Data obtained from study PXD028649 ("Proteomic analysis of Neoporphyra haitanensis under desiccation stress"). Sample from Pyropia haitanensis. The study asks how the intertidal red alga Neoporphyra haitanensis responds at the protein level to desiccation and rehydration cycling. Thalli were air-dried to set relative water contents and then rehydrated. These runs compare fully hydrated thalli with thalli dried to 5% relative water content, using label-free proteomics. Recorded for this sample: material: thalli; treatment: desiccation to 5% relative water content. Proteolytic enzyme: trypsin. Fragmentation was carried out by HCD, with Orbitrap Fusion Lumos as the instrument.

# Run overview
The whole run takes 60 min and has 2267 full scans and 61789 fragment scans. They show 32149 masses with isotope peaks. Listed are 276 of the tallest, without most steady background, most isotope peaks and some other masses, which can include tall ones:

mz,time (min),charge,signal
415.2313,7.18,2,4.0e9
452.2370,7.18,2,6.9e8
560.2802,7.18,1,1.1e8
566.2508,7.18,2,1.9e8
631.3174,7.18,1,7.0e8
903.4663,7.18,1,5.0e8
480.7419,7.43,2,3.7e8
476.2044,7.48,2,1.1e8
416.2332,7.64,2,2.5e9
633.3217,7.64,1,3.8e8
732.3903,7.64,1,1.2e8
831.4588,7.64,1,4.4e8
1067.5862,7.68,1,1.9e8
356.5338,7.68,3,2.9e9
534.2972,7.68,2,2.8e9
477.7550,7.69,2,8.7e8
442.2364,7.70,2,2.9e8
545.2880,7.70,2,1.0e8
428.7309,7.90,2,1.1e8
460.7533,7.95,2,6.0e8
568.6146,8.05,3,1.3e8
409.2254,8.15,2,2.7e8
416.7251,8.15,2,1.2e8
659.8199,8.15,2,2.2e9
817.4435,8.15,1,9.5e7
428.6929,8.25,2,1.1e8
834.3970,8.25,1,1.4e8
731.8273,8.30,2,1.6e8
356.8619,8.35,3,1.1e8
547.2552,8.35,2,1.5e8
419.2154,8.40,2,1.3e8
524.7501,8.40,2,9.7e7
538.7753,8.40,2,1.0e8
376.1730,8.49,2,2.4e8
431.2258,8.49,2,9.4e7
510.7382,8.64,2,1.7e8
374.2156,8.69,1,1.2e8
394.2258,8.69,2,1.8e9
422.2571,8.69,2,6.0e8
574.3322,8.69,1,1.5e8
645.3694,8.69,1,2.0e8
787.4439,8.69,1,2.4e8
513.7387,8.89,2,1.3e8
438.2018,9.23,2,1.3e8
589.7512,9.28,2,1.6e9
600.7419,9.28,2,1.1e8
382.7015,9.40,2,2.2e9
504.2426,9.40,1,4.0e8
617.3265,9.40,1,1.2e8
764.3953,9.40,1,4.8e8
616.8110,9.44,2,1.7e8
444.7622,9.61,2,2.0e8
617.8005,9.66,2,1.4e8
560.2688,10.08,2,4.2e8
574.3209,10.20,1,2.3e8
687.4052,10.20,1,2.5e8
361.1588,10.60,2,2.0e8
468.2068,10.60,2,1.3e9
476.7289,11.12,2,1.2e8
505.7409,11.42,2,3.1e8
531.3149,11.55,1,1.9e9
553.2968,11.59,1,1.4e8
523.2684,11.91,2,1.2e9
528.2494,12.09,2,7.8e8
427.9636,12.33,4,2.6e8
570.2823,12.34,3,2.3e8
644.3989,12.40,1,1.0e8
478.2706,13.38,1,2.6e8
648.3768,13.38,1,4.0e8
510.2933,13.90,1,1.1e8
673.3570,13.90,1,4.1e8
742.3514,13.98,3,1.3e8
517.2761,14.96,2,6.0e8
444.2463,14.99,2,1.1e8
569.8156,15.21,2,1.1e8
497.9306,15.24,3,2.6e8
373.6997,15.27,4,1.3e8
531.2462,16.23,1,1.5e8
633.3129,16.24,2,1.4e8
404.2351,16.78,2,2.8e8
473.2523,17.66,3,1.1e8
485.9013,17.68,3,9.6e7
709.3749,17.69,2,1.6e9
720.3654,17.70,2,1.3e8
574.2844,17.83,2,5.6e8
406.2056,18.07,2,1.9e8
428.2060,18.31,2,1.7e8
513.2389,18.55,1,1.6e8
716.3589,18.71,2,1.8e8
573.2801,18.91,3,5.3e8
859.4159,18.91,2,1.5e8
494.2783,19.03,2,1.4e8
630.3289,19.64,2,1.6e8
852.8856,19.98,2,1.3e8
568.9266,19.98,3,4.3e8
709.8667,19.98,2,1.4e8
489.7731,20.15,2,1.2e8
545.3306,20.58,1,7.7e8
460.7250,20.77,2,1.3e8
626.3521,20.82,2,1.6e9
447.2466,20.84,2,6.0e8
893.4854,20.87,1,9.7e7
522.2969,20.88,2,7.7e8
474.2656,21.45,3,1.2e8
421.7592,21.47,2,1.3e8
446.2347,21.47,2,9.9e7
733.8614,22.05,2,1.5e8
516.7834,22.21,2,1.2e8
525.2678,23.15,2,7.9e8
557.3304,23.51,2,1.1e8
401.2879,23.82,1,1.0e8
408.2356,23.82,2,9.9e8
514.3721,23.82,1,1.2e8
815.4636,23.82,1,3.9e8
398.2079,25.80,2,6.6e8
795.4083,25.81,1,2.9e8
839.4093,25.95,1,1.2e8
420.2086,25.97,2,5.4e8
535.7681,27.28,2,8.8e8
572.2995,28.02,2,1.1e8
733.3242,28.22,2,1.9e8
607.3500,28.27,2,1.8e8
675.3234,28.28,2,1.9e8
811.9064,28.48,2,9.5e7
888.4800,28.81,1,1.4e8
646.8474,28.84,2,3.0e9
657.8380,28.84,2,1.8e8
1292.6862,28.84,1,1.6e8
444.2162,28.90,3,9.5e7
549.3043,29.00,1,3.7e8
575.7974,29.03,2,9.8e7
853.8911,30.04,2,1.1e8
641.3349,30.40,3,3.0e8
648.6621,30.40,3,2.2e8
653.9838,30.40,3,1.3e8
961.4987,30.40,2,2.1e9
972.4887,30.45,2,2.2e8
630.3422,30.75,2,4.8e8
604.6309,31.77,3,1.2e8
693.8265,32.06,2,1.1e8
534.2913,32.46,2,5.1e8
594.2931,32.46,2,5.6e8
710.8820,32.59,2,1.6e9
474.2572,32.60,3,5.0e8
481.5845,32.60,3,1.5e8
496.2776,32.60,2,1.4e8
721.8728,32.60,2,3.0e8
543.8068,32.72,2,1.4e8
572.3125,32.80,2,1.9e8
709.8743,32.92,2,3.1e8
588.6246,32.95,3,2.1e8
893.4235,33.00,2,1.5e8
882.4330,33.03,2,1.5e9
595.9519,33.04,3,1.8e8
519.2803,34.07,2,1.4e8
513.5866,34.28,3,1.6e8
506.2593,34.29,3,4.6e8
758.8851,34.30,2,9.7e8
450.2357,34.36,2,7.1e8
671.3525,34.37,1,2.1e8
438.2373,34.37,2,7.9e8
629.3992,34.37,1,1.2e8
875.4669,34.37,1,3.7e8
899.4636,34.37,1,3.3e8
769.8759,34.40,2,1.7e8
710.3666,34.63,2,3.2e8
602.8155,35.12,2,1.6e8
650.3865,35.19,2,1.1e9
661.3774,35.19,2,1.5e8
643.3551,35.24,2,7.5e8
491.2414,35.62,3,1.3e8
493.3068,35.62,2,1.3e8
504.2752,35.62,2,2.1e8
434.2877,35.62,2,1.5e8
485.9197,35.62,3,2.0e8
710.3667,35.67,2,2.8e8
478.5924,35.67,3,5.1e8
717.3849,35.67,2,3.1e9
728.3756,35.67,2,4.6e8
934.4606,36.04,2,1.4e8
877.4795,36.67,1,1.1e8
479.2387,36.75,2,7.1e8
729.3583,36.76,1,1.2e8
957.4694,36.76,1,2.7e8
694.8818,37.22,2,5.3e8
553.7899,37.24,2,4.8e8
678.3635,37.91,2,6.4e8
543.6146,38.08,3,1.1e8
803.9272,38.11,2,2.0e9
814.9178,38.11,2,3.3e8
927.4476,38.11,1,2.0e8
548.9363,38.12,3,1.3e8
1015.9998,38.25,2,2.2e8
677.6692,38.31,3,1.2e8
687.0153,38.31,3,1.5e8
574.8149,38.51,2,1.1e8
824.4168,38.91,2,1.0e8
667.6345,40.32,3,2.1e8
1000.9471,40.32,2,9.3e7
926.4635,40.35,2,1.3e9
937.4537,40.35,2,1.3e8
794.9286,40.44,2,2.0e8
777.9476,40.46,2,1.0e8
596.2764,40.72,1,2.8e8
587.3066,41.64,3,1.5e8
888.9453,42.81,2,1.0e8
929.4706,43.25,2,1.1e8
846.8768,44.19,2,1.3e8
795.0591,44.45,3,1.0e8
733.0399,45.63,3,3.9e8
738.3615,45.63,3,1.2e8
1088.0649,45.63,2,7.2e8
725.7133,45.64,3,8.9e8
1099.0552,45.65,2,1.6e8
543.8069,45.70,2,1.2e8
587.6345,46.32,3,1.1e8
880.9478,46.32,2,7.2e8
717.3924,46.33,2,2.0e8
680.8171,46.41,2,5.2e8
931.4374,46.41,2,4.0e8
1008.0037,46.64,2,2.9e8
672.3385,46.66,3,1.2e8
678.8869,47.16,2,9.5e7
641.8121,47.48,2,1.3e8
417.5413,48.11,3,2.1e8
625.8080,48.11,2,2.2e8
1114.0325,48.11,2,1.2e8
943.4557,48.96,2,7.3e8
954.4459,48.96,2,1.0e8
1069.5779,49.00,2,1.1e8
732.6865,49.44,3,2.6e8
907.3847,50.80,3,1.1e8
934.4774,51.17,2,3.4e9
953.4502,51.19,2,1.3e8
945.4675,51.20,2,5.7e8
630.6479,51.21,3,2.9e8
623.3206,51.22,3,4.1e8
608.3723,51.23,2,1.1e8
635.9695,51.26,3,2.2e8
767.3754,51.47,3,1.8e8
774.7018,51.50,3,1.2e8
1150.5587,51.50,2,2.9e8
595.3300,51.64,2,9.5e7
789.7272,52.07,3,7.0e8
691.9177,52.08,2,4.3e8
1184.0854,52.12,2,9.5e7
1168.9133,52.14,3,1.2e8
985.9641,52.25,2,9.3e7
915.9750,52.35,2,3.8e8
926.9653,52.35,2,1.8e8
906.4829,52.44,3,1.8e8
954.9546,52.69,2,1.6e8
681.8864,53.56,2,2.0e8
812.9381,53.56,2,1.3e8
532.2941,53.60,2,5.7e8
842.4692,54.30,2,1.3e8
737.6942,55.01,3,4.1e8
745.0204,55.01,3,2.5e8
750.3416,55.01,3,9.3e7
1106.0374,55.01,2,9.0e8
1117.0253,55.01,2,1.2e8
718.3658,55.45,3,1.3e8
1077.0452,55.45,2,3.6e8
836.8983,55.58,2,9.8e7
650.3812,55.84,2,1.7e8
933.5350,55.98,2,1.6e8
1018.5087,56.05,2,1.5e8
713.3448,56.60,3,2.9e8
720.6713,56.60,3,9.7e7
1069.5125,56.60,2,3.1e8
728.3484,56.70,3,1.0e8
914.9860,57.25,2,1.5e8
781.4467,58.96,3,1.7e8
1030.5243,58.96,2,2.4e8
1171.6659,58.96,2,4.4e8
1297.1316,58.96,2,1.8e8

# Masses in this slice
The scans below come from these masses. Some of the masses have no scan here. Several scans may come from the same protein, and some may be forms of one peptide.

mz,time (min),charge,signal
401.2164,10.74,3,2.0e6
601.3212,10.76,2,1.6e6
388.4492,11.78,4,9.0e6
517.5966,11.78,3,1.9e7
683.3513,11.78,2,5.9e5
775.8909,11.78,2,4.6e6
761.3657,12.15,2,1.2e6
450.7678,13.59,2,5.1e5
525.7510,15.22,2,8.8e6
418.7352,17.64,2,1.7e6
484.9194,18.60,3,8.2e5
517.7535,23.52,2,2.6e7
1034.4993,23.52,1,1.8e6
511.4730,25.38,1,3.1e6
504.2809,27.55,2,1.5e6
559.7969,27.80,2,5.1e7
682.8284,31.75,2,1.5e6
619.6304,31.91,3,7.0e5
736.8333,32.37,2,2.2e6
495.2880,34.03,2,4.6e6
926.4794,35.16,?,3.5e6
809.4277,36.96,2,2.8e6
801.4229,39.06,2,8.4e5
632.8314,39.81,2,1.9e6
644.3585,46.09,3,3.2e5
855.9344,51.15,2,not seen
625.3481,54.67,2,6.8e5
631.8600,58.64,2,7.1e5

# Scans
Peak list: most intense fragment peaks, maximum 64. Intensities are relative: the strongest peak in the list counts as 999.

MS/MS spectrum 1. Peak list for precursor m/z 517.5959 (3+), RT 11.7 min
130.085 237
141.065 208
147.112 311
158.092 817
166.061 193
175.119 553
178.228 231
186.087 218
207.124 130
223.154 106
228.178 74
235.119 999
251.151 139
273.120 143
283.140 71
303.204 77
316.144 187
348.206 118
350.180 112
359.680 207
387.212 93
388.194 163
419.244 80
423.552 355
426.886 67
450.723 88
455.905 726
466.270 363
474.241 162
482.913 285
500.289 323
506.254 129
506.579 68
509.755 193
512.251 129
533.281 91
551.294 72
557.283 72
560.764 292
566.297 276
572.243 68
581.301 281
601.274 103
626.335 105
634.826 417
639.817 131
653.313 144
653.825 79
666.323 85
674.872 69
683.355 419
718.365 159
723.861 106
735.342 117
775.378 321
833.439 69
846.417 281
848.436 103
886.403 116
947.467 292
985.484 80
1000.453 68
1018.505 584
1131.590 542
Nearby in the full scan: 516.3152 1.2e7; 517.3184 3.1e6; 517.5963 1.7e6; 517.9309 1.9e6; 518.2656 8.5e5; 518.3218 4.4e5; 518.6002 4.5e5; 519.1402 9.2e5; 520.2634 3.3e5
Ranking: {"NAPHLATAGHDYGVK": "99%"}
Marked peaks:
- y_1, 147.11
- y_3, 303.20
- y_4, 466.27
- y_5, 581.30
- y_6, 718.37
- y_6^2+, 359.68
- y_7, 775.38
- y_7^2+, 388.19
- y_8, 846.42
- y_9, 947.47
- y_9^2+, 474.24
- y_10, 1018.51
- y_10^2+, 509.76
- y_11, 1131.59
- y_11^2+, 566.30
- y_12^2+, 634.83
- y_12^3+, 423.55
- y_13^2+, 683.36
- y_13^3+, 455.91
- b_2, 186.09
- b_3, 283.14
- b_5, 533.28
- b_9, 833.44
- b_13^2+, 653.31
- y_1-NH3, 130.09
- y_11-H2O^2+, 557.28
- a_2, 158.09
- int(PH-CO), 207.12
- int(PH), 235.12
- int(HL), 251.15
- int(PHL), 348.21
- int(APHL), 419.24

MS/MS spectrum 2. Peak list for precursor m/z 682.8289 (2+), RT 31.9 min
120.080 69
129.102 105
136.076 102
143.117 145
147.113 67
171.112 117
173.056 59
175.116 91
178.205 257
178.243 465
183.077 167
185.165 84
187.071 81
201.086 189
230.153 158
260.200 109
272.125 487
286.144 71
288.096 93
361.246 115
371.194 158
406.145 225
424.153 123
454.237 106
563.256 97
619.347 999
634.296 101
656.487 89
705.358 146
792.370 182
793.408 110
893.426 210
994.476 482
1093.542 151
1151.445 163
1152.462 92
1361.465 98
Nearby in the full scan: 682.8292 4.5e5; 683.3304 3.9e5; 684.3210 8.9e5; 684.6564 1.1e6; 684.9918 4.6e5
Ranking: {"[Acetyl]-SAAVTTSAADAMAR": "99%"}
Marked peaks:
- y_1, 175.12
- y_5, 563.26
- y_6, 634.30
- y_8, 792.37
- y_9, 893.43
- y_10, 994.48
- y_11, 1093.54
- b_2, 201.09
- b_3, 272.13
- b_4, 371.19
- b_2-H2O, 183.08
- b_5-H2O, 454.24

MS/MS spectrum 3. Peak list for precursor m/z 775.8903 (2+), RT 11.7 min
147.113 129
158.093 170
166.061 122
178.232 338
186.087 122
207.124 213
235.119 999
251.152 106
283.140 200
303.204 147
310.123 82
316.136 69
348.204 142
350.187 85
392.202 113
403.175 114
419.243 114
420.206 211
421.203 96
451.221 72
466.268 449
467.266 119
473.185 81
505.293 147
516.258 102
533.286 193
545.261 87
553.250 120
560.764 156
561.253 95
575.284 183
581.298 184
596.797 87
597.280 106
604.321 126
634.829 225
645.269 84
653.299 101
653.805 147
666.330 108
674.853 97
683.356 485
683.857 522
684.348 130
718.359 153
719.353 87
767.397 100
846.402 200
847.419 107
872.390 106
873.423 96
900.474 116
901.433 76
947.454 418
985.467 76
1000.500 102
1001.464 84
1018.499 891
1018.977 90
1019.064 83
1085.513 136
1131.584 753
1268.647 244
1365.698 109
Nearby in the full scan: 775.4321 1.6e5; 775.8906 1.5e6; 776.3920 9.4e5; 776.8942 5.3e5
The same neutral mass as scan 1, in a different charge state and at about the same time. Recurring here: scan 1's y_5, y_6, y_8, y_9, y_10, y_11, y_12^2+ and y_13^2+.
Ranking: {"NAPHLATAGHDYGVK": "99%"}
Marked peaks:
- y_1, 147.11
- y_3, 303.20
- y_4, 466.27
- y_5, 581.30
- y_6, 718.36
- y_8, 846.40
- y_9, 947.45
- y_10, 1018.50
- y_11, 1131.58
- y_12, 1268.65
- y_12^2+, 634.83
- y_13, 1365.70
- y_13^2+, 683.36
- b_2, 186.09
- b_3, 283.14
- b_4, 420.21
- b_5, 533.29
- b_6, 604.32
- b_11, 1085.51
- b_13^2+, 653.30
- y_10-H2O, 1000.50
- y_10-NH3, 1001.46
- b_4-NH3, 403.18
- b_5-NH3, 516.26
- a_2, 158.09
- a_5, 505.29
- int(PH-CO), 207.12
- int(PH), 235.12
- int(HL), 251.15
- int(PHL), 348.20
- int(APHL), 419.24
- b_13^2+ 13C, 653.81
- y_13^2+ 13C, 683.86

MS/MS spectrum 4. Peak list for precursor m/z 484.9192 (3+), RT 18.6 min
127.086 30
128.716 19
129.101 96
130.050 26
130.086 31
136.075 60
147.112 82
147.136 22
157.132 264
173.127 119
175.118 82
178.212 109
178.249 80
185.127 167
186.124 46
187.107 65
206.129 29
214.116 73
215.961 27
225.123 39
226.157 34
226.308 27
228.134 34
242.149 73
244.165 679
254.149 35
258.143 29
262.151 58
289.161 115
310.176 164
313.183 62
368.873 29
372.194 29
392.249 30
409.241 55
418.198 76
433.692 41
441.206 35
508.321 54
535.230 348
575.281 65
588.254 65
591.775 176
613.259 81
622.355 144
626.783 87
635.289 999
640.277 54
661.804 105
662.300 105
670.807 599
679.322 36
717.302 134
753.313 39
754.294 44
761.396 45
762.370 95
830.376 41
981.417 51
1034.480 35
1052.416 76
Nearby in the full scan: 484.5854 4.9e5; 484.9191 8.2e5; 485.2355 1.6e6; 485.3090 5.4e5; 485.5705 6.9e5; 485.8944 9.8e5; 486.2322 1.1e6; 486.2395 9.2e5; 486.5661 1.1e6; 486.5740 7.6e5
Ranking: {"NKDTEEINVVYK picked at isotope +1": "90%"}
Marked peaks:
- y_1, 147.11
- y_2, 310.18
- y_3, 409.24
- y_4, 508.32
- y_5, 622.36
- b_5, 588.25
- b_6, 717.30
- b_7, 830.38
- y_1-H2O, 129.10
- y_1-NH3, 130.09
- b_4-H2O, 441.21
- Imm-Y, 136.08

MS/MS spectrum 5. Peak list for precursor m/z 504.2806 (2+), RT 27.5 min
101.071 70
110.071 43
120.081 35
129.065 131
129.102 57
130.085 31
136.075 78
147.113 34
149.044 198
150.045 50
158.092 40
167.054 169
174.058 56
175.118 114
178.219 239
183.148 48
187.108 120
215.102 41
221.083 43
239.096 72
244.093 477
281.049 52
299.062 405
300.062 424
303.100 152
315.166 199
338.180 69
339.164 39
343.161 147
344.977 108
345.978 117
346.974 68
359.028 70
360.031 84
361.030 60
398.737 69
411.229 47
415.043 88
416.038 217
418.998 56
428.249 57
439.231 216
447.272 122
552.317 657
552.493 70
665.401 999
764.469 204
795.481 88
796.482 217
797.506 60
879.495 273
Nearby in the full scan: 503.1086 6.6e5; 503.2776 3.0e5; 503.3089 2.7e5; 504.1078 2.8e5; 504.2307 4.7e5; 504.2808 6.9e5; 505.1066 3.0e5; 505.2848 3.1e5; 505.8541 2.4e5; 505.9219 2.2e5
Ranking: {"GADVILTYR": "99%"}
Marked peaks:
- y_1, 175.12
- y_2, 338.18
- y_3, 439.23
- y_4, 552.32
- y_5, 665.40
- y_6, 764.47
- y_7, 879.50
- b_2, 129.07
- b_3, 244.09
- b_4, 343.16
- y_1-NH3, 158.09
- a_2, 101.07
- a_4, 315.17
- int(DV-CO), 187.11
- int(DV), 215.10
- Imm-Y, 136.08

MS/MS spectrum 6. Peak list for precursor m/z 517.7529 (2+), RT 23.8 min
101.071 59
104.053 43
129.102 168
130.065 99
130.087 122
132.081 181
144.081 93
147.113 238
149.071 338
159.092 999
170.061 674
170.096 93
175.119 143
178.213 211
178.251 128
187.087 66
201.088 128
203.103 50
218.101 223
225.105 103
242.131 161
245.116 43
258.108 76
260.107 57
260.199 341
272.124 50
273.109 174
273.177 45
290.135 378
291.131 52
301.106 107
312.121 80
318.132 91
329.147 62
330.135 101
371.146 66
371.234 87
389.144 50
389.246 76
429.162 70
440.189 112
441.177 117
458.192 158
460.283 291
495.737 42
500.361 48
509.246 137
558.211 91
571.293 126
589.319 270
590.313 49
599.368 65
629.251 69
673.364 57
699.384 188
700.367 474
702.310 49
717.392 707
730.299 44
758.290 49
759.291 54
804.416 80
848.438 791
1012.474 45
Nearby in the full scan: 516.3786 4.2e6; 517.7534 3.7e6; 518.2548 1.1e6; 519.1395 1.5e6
Ranking: {"WMQEAEIK": "99%"}
Marked peaks:
- y_1, 147.11
- y_2, 260.20
- y_3, 389.25
- y_4, 460.28
- y_5, 589.32
- y_6, 717.39
- y_7, 848.44
- b_2, 318.13
- y_1-NH3, 130.09
- y_3-H2O, 371.23
- y_6-H2O, 699.38
- y_6-NH3, 700.37
- b_3-NH3, 429.16
- b_4-NH3, 558.21
- b_5-NH3, 629.25
- b_6-NH3, 758.29
- a_2, 290.14
- precursor-NH3^2+, 509.25
- int(EAE-H2O), 312.12
- int(QEA), 329.15
- int(EAE), 330.14
- int(QEAE), 458.19
- Imm-Q, 101.07
- Imm-M, 104.05
- Imm-W, 159.09

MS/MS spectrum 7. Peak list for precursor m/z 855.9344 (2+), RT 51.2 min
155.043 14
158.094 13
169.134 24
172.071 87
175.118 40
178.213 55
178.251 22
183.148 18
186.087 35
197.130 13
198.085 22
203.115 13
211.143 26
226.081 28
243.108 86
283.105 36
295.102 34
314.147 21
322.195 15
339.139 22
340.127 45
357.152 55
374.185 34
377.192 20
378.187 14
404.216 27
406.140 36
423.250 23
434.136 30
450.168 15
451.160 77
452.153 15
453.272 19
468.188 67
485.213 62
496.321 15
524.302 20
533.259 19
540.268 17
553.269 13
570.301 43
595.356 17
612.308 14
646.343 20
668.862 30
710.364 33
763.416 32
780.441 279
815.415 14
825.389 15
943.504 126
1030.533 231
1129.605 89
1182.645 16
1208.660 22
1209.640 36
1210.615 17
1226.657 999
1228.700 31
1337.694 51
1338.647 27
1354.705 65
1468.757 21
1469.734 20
Ranking: {"GNANQPVSYPIFTFR": "99%"}
Marked peaks:
- y_1, 175.12
- y_4, 570.30
- y_6, 780.44
- y_7, 943.50
- y_8, 1030.53
- y_9, 1129.61
- y_10, 1226.66
- y_11, 1354.71
- y_12, 1468.76
- b_2, 172.07
- b_3, 243.11
- b_4, 357.15
- b_5, 485.21
- y_1-NH3, 158.09
- y_4-NH3, 553.27
- y_6-NH3, 763.42
- y_10-H2O, 1208.66
- y_10-NH3, 1209.64
- y_11-NH3, 1337.69
- y_11-H2O^2+, 668.86
- b_2-NH3, 155.04
- b_3-NH3, 226.08
- b_4-H2O, 339.14
- b_4-NH3, 340.13
- b_5-NH3, 468.19
- int(PV-CO), 169.13
- int(PI-CO), 183.15
- int(NA), 186.09
- int(PV), 197.13
- int(PI), 211.14
- int(ANQ), 314.15

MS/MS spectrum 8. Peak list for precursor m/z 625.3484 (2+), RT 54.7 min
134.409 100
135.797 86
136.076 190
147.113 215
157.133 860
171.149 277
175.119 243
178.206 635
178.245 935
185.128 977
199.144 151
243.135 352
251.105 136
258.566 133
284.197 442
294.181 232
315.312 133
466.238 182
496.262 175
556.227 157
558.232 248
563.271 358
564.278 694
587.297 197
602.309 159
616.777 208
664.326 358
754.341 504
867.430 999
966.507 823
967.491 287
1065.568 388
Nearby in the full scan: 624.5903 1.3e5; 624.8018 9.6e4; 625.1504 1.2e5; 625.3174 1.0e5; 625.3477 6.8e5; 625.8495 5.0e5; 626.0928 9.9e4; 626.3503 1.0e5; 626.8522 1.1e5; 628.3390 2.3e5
Ranking: {"ALVVLEEMAFK": "99%"}
Marked peaks:
- y_1, 147.11
- y_2, 294.18
- y_4, 496.26
- y_6, 754.34
- y_7, 867.43
- y_8, 966.51
- y_9, 1065.57
- b_2, 185.13
- b_3, 284.20
- a_2, 157.13
- int(VV-CO), 171.15
- int(VV), 199.14
- int(LE), 243.14

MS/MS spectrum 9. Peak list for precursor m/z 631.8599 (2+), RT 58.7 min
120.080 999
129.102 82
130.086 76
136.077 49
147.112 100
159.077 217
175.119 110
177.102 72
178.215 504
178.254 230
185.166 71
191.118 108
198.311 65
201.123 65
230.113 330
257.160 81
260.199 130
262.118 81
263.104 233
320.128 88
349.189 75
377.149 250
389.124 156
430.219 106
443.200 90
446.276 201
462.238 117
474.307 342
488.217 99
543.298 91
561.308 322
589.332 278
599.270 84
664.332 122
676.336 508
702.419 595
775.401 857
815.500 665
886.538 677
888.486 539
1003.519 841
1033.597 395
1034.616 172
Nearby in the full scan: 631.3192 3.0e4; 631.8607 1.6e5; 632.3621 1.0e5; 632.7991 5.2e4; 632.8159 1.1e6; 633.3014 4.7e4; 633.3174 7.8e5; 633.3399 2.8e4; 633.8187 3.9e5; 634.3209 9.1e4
Ranking: {"TGAFALLDSIVR": "99%"}
Marked peaks:
- y_1, 175.12
- y_4, 474.31
- y_5, 589.33
- y_6, 702.42
- y_7, 815.50
- y_8, 886.54
- y_9, 1033.60
- b_2, 159.08
- b_3, 230.11
- b_6, 561.31
- y_2-NH3, 257.16
- b_6-H2O, 543.30
- int(SI), 201.12
- Imm-F, 120.08
Further peaks fit a co-eluting peptide: GGFDLVDDWLK, 2+, precursor 632.81. Ions: y_1 147.11, y_2 260.20, b_3 262.12, b_4 377.15, y_3 446.28, y_5 676.34, y_6 775.40, y_7 888.49

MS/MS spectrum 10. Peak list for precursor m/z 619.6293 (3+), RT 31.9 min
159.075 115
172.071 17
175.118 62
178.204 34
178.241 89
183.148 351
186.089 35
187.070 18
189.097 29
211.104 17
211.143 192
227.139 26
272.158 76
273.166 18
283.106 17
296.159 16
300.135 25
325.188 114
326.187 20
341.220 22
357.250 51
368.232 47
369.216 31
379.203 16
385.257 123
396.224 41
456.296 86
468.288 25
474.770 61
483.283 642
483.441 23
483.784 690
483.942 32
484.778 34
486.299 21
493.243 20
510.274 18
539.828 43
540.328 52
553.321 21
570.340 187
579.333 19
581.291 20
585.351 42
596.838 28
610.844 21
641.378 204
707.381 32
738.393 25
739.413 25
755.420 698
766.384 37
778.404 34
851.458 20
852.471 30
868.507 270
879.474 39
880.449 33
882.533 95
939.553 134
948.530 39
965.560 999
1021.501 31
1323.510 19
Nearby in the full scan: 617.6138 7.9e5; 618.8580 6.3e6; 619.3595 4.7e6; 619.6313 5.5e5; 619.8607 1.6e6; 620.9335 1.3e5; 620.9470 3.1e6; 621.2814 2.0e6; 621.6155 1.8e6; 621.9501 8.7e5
Ranking: no reliable match

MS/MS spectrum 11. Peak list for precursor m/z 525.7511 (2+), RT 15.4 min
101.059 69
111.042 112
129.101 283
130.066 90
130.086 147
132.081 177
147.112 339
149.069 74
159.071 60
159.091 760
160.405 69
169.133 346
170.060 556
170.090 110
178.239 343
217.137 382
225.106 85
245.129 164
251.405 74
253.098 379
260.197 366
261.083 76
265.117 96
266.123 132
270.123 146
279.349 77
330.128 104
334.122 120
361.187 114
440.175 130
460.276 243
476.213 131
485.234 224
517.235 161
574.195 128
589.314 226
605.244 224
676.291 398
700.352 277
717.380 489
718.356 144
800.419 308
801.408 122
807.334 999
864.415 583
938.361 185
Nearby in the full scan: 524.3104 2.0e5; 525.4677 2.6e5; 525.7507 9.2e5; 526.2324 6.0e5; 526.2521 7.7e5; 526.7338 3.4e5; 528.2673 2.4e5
Against scan 6, the neutral mass is about 16.00 Da heavier. Recurring here: that scan's y_1, y_2, y_4, y_5 and y_6. Moved by the same mass: that scan's b_2 to 334.12, y_7 to 864.42.
Ranking: {"WM[Oxidation]QEAEIK": "99%"}
Marked peaks:
- y_1, 147.11
- y_2, 260.20
- y_4, 460.28
- y_5, 589.31
- y_6, 717.38
- y_7, 864.42
- b_2, 334.12
- y_1-H2O, 129.10
- y_1-NH3, 130.09
- y_6-NH3, 700.35
- y_7-CH4SO, 800.42
- b_2-CH4SO, 270.12
- b_4-NH3, 574.20
- precursor-NH3^2+, 517.24
- int(EAE), 330.13
- Imm-W, 159.09

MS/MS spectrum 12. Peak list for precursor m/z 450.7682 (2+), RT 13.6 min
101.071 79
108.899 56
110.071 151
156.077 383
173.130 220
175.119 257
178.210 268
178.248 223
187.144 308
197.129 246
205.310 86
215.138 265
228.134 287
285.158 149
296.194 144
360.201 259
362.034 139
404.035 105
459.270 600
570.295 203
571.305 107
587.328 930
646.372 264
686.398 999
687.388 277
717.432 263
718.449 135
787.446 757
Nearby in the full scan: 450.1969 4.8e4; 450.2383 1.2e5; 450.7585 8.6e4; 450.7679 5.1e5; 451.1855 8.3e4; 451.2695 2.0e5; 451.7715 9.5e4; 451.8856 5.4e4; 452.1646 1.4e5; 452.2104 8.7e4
Ranking: {"ITVQVANR": "99%"}
Marked peaks:
- y_1, 175.12
- y_3, 360.20
- y_4, 459.27
- y_5, 587.33
- y_6, 686.40
- y_7, 787.45
- b_2, 215.14
- b_2-H2O, 197.13
- a_2, 187.14
- int(VQ), 228.13
- int(VAN), 285.16
- Imm-Q, 101.07

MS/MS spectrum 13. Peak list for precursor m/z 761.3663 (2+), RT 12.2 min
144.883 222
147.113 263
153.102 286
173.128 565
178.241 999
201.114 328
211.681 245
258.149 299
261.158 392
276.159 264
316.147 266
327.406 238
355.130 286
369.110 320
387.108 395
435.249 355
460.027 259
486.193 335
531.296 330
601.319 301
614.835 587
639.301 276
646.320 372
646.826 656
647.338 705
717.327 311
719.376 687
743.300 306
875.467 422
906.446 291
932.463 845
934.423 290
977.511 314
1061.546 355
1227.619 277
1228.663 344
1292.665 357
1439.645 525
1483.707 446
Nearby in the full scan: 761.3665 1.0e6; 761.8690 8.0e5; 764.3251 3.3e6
Ranking: unidentified

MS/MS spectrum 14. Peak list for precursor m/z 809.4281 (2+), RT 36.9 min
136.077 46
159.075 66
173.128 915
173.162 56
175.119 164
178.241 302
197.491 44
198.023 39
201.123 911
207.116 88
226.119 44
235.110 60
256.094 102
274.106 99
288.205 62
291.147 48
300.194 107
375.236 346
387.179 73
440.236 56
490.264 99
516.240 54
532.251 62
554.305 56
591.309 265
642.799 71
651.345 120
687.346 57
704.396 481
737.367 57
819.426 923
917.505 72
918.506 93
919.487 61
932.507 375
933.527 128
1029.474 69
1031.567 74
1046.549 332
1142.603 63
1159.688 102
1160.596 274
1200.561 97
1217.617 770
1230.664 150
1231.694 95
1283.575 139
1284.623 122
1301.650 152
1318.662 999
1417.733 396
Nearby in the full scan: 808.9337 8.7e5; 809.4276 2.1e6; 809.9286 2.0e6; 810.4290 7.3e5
Ranking: {"TVVTGNNIDLTDSLR": "99%"}
Marked peaks:
- y_1, 175.12
- y_2, 288.21
- y_3, 375.24
- y_4, 490.26
- y_5, 591.31
- y_6, 704.40
- y_7, 819.43
- y_8, 932.51
- y_9, 1046.55
- y_10, 1160.60
- y_11, 1217.62
- y_12, 1318.66
- y_13, 1417.73
- b_2, 201.12
- b_3, 300.19
- a_2, 173.13
- int(TG), 159.08

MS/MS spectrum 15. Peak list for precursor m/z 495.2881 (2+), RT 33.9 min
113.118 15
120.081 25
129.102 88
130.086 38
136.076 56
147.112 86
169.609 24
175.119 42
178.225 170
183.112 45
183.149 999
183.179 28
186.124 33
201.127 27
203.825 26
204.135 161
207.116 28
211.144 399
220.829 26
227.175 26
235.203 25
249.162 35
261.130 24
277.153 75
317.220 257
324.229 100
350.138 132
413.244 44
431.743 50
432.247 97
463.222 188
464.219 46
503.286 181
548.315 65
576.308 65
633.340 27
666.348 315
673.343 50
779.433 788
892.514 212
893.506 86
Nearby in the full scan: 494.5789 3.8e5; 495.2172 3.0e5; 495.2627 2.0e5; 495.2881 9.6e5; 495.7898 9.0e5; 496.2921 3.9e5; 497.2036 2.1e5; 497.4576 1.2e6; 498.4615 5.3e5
Ranking: {"PILYADLGK": "99%"}
Marked peaks:
- y_1, 147.11
- y_2, 204.14
- y_3, 317.22
- y_4, 432.25
- y_5, 503.29
- y_6, 666.35
- y_7, 779.43
- y_8, 892.51
- b_2, 211.14
- b_3, 324.23
- y_1-H2O, 129.10
- y_1-NH3, 130.09
- y_2-H2O, 186.12
- a_2, 183.15
- int(IL), 227.18
- int(LY-CO), 249.16
- int(LY), 277.15
- int(YAD), 350.14
- int(LYAD), 463.22
- Imm-Y, 136.08

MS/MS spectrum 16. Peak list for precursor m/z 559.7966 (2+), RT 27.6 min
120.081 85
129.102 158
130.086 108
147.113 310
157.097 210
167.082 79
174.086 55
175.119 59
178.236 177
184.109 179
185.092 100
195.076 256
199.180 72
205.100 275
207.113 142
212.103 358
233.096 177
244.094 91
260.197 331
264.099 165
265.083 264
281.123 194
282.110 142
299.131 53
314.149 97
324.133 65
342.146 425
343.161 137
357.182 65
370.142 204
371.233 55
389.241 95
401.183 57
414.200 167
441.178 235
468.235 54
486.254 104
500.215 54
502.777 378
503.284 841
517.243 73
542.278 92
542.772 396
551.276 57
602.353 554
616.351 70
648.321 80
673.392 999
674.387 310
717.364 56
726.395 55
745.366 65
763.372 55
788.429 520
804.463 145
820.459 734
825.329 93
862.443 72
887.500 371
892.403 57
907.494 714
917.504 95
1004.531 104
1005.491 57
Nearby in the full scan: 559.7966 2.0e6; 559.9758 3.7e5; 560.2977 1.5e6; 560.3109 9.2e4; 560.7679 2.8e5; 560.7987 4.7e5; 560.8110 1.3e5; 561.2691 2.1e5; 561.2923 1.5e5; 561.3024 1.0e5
Ranking: {"NPSFAVNE[Methyl]VK": "50%"}
Marked peaks:
- y_1, 147.11
- y_3, 389.24
- y_4, 503.28
- y_5, 602.35
- y_6, 673.39
- y_7, 820.46
- y_8, 907.49
- y_9, 1004.53
- y_9^2+, 502.78
- b_2, 212.10
- b_3, 299.13
- b_5, 517.24
- y_1-H2O, 129.10
- y_1-NH3, 130.09
- y_3-H2O, 371.23
- y_4-NH3, 486.25
- b_2-NH3, 195.08
- b_3-H2O, 281.12
- b_3-NH3, 282.11
- b_5-NH3, 500.22
- a_2, 184.11
- precursor-NH3^2+, 551.28
- int(PS-CO), 157.10
- int(PS-H2O), 167.08
- int(PS), 185.09
- Imm-F, 120.08

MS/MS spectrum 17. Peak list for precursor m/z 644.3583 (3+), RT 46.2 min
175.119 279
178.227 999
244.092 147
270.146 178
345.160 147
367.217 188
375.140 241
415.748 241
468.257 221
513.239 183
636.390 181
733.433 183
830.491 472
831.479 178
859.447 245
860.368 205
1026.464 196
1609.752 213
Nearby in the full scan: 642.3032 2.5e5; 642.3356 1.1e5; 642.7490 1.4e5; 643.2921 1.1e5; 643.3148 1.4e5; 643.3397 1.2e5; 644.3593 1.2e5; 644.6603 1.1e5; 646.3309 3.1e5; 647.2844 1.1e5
Ranking: {"VLNVDFNQGLPPPPPAVR picked at isotope +1": "90%"}
Marked peaks:
- y_1, 175.12
- y_6, 636.39
- y_7, 733.43
- y_7^2+, 367.22
- y_8, 830.49
- y_8^2+, 415.75
- y_16^2+, 859.45

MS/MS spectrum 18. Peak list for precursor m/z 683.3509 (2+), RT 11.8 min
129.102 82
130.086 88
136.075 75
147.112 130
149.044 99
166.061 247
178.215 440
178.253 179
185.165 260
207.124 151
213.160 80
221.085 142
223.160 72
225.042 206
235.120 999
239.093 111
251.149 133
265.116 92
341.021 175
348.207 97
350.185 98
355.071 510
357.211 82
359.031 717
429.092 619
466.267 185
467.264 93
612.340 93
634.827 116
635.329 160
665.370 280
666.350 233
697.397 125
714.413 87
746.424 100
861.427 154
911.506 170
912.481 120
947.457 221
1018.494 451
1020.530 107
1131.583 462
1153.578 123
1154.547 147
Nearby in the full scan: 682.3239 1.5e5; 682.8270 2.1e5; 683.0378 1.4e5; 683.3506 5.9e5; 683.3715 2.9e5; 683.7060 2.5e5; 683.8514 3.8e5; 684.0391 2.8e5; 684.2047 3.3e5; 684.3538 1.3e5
Relative to scan 1, this peptide measures about 185.08 Da lighter. The two peak together, so the shorter may have broken off the longer in the ion source. Shared peaks include that scan's y_1, y_4, y_9, y_10, y_11 and y_12^2+. Shifted by that mass: that scan's b_5 to 348.21 (b_3 here).
Ranking: {"PHLATAGHDYGVK": "99%"}
Marked peaks:
- y_1, 147.11
- y_4, 466.27
- y_9, 947.46
- y_10, 1018.49
- y_11, 1131.58
- y_12^2+, 634.83
- b_2, 235.12
- b_3, 348.21
- y_1-H2O, 129.10
- y_1-NH3, 130.09
- a_2, 207.12
- Imm-Y, 136.08
- y_12^2+ 13C, 635.33

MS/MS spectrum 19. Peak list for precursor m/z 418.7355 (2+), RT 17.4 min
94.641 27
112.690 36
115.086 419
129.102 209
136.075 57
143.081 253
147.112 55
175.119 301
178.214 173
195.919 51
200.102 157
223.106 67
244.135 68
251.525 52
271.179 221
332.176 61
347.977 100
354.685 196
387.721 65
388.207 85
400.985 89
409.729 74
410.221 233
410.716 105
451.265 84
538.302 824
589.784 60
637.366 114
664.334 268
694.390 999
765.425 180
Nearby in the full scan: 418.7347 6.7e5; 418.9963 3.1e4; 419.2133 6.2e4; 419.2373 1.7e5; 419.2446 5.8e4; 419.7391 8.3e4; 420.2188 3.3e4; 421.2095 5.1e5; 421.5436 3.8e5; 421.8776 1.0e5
Ranking: {"AAGVSYLR": "99%"}
Marked peaks:
- y_1, 175.12
- y_3, 451.27
- y_4, 538.30
- y_5, 637.37
- y_6, 694.39
- y_7, 765.43
- b_2, 143.08
- b_3, 200.10
- y_2-NH3, 271.18
- a_2, 115.09
- precursor-H2O^2+, 409.73
- precursor-NH3^2+, 410.22
- Imm-Y, 136.08

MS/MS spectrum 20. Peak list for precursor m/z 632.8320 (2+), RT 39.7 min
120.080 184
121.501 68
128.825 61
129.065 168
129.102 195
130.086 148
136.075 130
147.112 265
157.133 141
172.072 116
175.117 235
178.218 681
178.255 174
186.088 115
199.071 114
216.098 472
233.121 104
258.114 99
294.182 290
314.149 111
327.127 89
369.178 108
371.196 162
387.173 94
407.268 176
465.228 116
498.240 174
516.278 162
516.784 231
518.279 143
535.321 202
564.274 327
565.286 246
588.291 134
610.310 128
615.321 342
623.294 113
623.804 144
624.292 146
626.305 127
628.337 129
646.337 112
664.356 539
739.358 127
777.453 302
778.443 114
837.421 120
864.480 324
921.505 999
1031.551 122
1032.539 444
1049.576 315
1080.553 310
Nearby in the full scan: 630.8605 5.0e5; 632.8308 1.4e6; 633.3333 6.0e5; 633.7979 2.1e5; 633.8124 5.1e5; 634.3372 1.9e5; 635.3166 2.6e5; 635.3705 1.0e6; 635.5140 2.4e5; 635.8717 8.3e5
Ranking: {"TNQGSIEQLFK": "99%"}
Marked peaks:
- y_1, 147.11
- y_2, 294.18
- y_3, 407.27
- y_4, 535.32
- y_5, 664.36
- y_6, 777.45
- y_7, 864.48
- y_8, 921.51
- y_9, 1049.58
- b_2, 216.10
- y_1-H2O, 129.10
- y_1-NH3, 130.09
- y_9-H2O, 1031.55
- y_9-NH3, 1032.54
- y_9-H2O^2+, 516.28
- b_2-NH3, 199.07
- b_3-NH3, 327.13
- int(QG), 186.09
- Imm-F, 120.08

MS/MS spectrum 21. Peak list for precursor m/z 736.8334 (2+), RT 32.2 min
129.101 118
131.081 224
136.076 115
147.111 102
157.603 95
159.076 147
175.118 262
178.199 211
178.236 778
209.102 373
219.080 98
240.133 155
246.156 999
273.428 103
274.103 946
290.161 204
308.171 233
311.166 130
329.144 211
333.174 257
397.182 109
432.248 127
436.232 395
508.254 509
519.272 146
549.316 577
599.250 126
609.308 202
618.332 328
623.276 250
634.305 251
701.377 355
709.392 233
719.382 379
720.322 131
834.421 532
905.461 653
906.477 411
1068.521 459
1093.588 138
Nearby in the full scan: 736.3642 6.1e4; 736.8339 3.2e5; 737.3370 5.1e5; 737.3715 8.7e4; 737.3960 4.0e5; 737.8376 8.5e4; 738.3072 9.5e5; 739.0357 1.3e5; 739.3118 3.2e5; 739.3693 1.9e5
Ranking: {"SADMYASIDSVADK": "99%"}
Marked peaks:
- y_1, 147.11
- y_3, 333.17
- y_4, 432.25
- y_5, 519.27
- y_6, 634.31
- y_8, 834.42
- y_9, 905.46
- y_10, 1068.52
- b_2, 159.08
- b_3, 274.10
- y_1-H2O, 129.10
- a_2, 131.08
- Imm-Y, 136.08

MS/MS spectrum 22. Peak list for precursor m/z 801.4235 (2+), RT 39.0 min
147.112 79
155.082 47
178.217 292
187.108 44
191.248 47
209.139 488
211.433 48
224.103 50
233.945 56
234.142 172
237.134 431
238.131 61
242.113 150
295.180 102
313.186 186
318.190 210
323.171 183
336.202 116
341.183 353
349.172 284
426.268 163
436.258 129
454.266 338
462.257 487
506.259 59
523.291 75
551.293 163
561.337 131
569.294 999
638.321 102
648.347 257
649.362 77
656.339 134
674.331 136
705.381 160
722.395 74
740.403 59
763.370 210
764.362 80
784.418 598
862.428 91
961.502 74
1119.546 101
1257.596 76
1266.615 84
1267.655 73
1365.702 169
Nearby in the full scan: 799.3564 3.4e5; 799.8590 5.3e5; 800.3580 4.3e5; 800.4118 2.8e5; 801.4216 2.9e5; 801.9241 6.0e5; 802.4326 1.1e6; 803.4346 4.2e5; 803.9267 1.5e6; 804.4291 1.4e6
Ranking: not identified

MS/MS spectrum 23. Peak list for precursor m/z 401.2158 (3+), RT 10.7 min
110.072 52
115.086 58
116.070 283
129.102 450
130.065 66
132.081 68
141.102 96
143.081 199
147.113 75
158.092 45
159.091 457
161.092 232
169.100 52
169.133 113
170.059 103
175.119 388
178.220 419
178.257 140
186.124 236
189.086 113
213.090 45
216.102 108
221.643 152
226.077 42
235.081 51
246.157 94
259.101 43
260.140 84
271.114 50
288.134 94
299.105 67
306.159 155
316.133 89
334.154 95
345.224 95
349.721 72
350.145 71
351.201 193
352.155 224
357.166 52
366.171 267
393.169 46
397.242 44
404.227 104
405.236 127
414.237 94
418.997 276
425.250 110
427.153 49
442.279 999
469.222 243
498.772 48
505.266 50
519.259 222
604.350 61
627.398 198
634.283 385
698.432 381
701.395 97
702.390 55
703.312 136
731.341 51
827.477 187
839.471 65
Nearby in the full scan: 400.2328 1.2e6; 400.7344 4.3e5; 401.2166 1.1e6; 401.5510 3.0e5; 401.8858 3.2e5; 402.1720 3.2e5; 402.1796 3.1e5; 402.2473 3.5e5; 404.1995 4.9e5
Ranking: {"STWEAGKPVAR": "99%"}
Marked peaks:
- y_1, 175.12
- y_2, 246.16
- y_3, 345.22
- y_4, 442.28
- y_4^2+, 221.64
- y_6, 627.40
- y_7, 698.43
- y_7^2+, 349.72
- y_8, 827.48
- y_8^2+, 414.24
- b_2, 189.09
- y_1-NH3, 158.09
- y_4-NH3, 425.25
- y_8-H2O^2+, 405.24
- y_9-NH3^2+, 498.77
- b_10-H2O^2+, 505.27
- a_2, 161.09
- Imm-W, 159.09

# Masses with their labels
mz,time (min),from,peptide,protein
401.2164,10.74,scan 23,STWEAGKPVAR,Uncharacterized protein (A0ACC3C0H6)
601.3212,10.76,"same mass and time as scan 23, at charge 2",STWEAGKPVAR,Uncharacterized protein (A0ACC3C0H6)
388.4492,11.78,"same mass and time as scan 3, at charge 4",NAPHLATAGHDYGVK,Uncharacterized protein (A0ACC3C2M6)
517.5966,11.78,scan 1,NAPHLATAGHDYGVK,Uncharacterized protein (A0ACC3C2M6)
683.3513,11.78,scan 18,PHLATAGHDYGVK,Uncharacterized protein (A0ACC3C2M6)
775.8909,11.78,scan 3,NAPHLATAGHDYGVK,Uncharacterized protein (A0ACC3C2M6)
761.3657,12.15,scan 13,no label,-
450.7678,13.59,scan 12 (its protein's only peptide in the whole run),ITVQVANR,ycf61 (rests on one peptide)
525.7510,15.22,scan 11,WM[Oxidation]QEAEIK,Uncharacterized protein (A0ACC3C2M6)
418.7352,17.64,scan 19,AAGVSYLR,Uncharacterized protein (A0ACC3C0H6)
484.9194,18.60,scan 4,NKDTEEINVVYK picked at isotope +1,Uncharacterized protein (A0ACC3BL97)
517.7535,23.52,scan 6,WMQEAEIK,Uncharacterized protein (A0ACC3C2M6)
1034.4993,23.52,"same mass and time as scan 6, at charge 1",WMQEAEIK,Uncharacterized protein (A0ACC3C2M6)
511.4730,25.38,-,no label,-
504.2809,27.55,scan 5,GADVILTYR,Uncharacterized protein (A0ACC3C697)
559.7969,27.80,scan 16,NPSFAVNE[Methyl]VK (uncertain),"Uncharacterized protein (A0ACC3C2M6), if the peptide is right"
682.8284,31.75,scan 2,[Acetyl]-SAAVTTSAADAMAR,Uncharacterized protein (A0ACC3BUL9)
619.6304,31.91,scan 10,no label,-
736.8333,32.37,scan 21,SADMYASIDSVADK,Uncharacterized protein (A0ACC3BL97)
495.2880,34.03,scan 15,PILYADLGK,Uncharacterized protein (A0ACC3BYV8)
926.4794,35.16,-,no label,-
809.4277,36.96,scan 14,TVVTGNNIDLTDSLR,Uncharacterized protein (A0ACC3BL97)
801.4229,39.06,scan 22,no label,-
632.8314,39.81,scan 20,TNQGSIEQLFK,Uncharacterized protein (A0ACC3C2M6)
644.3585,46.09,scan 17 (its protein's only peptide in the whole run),VLNVDFNQGLPPPPPAVR picked at isotope +1,Uncharacterized protein (A0ACC3BXI4) (rests on one peptide)
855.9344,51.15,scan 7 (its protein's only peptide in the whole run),GNANQPVSYPIFTFR,psbF (rests on one peptide)
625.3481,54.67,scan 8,ALVVLEEMAFK,Uncharacterized protein (A0ACC3BUL9)
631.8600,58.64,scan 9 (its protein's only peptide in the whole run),TGAFALLDSIVR,ilvB (rests on one peptide)

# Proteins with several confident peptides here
- Scans 1, 3, 6, 11, 18 and 20: 4 peptides of Uncharacterized protein (I4F81_006901, A0ACC3C2M6, Pyropia yezoensis). These scans cover residues 196-203, 228-242 and 316-326 of its 333 residues. Scan 16 may belong here too.
- Scans 2 and 8: 2 peptides of Uncharacterized protein (I4F81_004163, A0ACC3BUL9, Pyropia yezoensis). These scans cover residues 2-15 and 544-554 of its 597 residues.
- Scans 4, 14 and 21: 3 peptides of Uncharacterized protein (I4F81_001090, A0ACC3BL97, Pyropia yezoensis). These scans cover residues 65-79, 136-149 and 247-258 of its 273 residues.
- Scans 19 and 23: 2 peptides of Uncharacterized protein (I4F81_006009, A0ACC3C0H6, Pyropia yezoensis). These scans cover residues 7-14 and 46-56 of its 71 residues.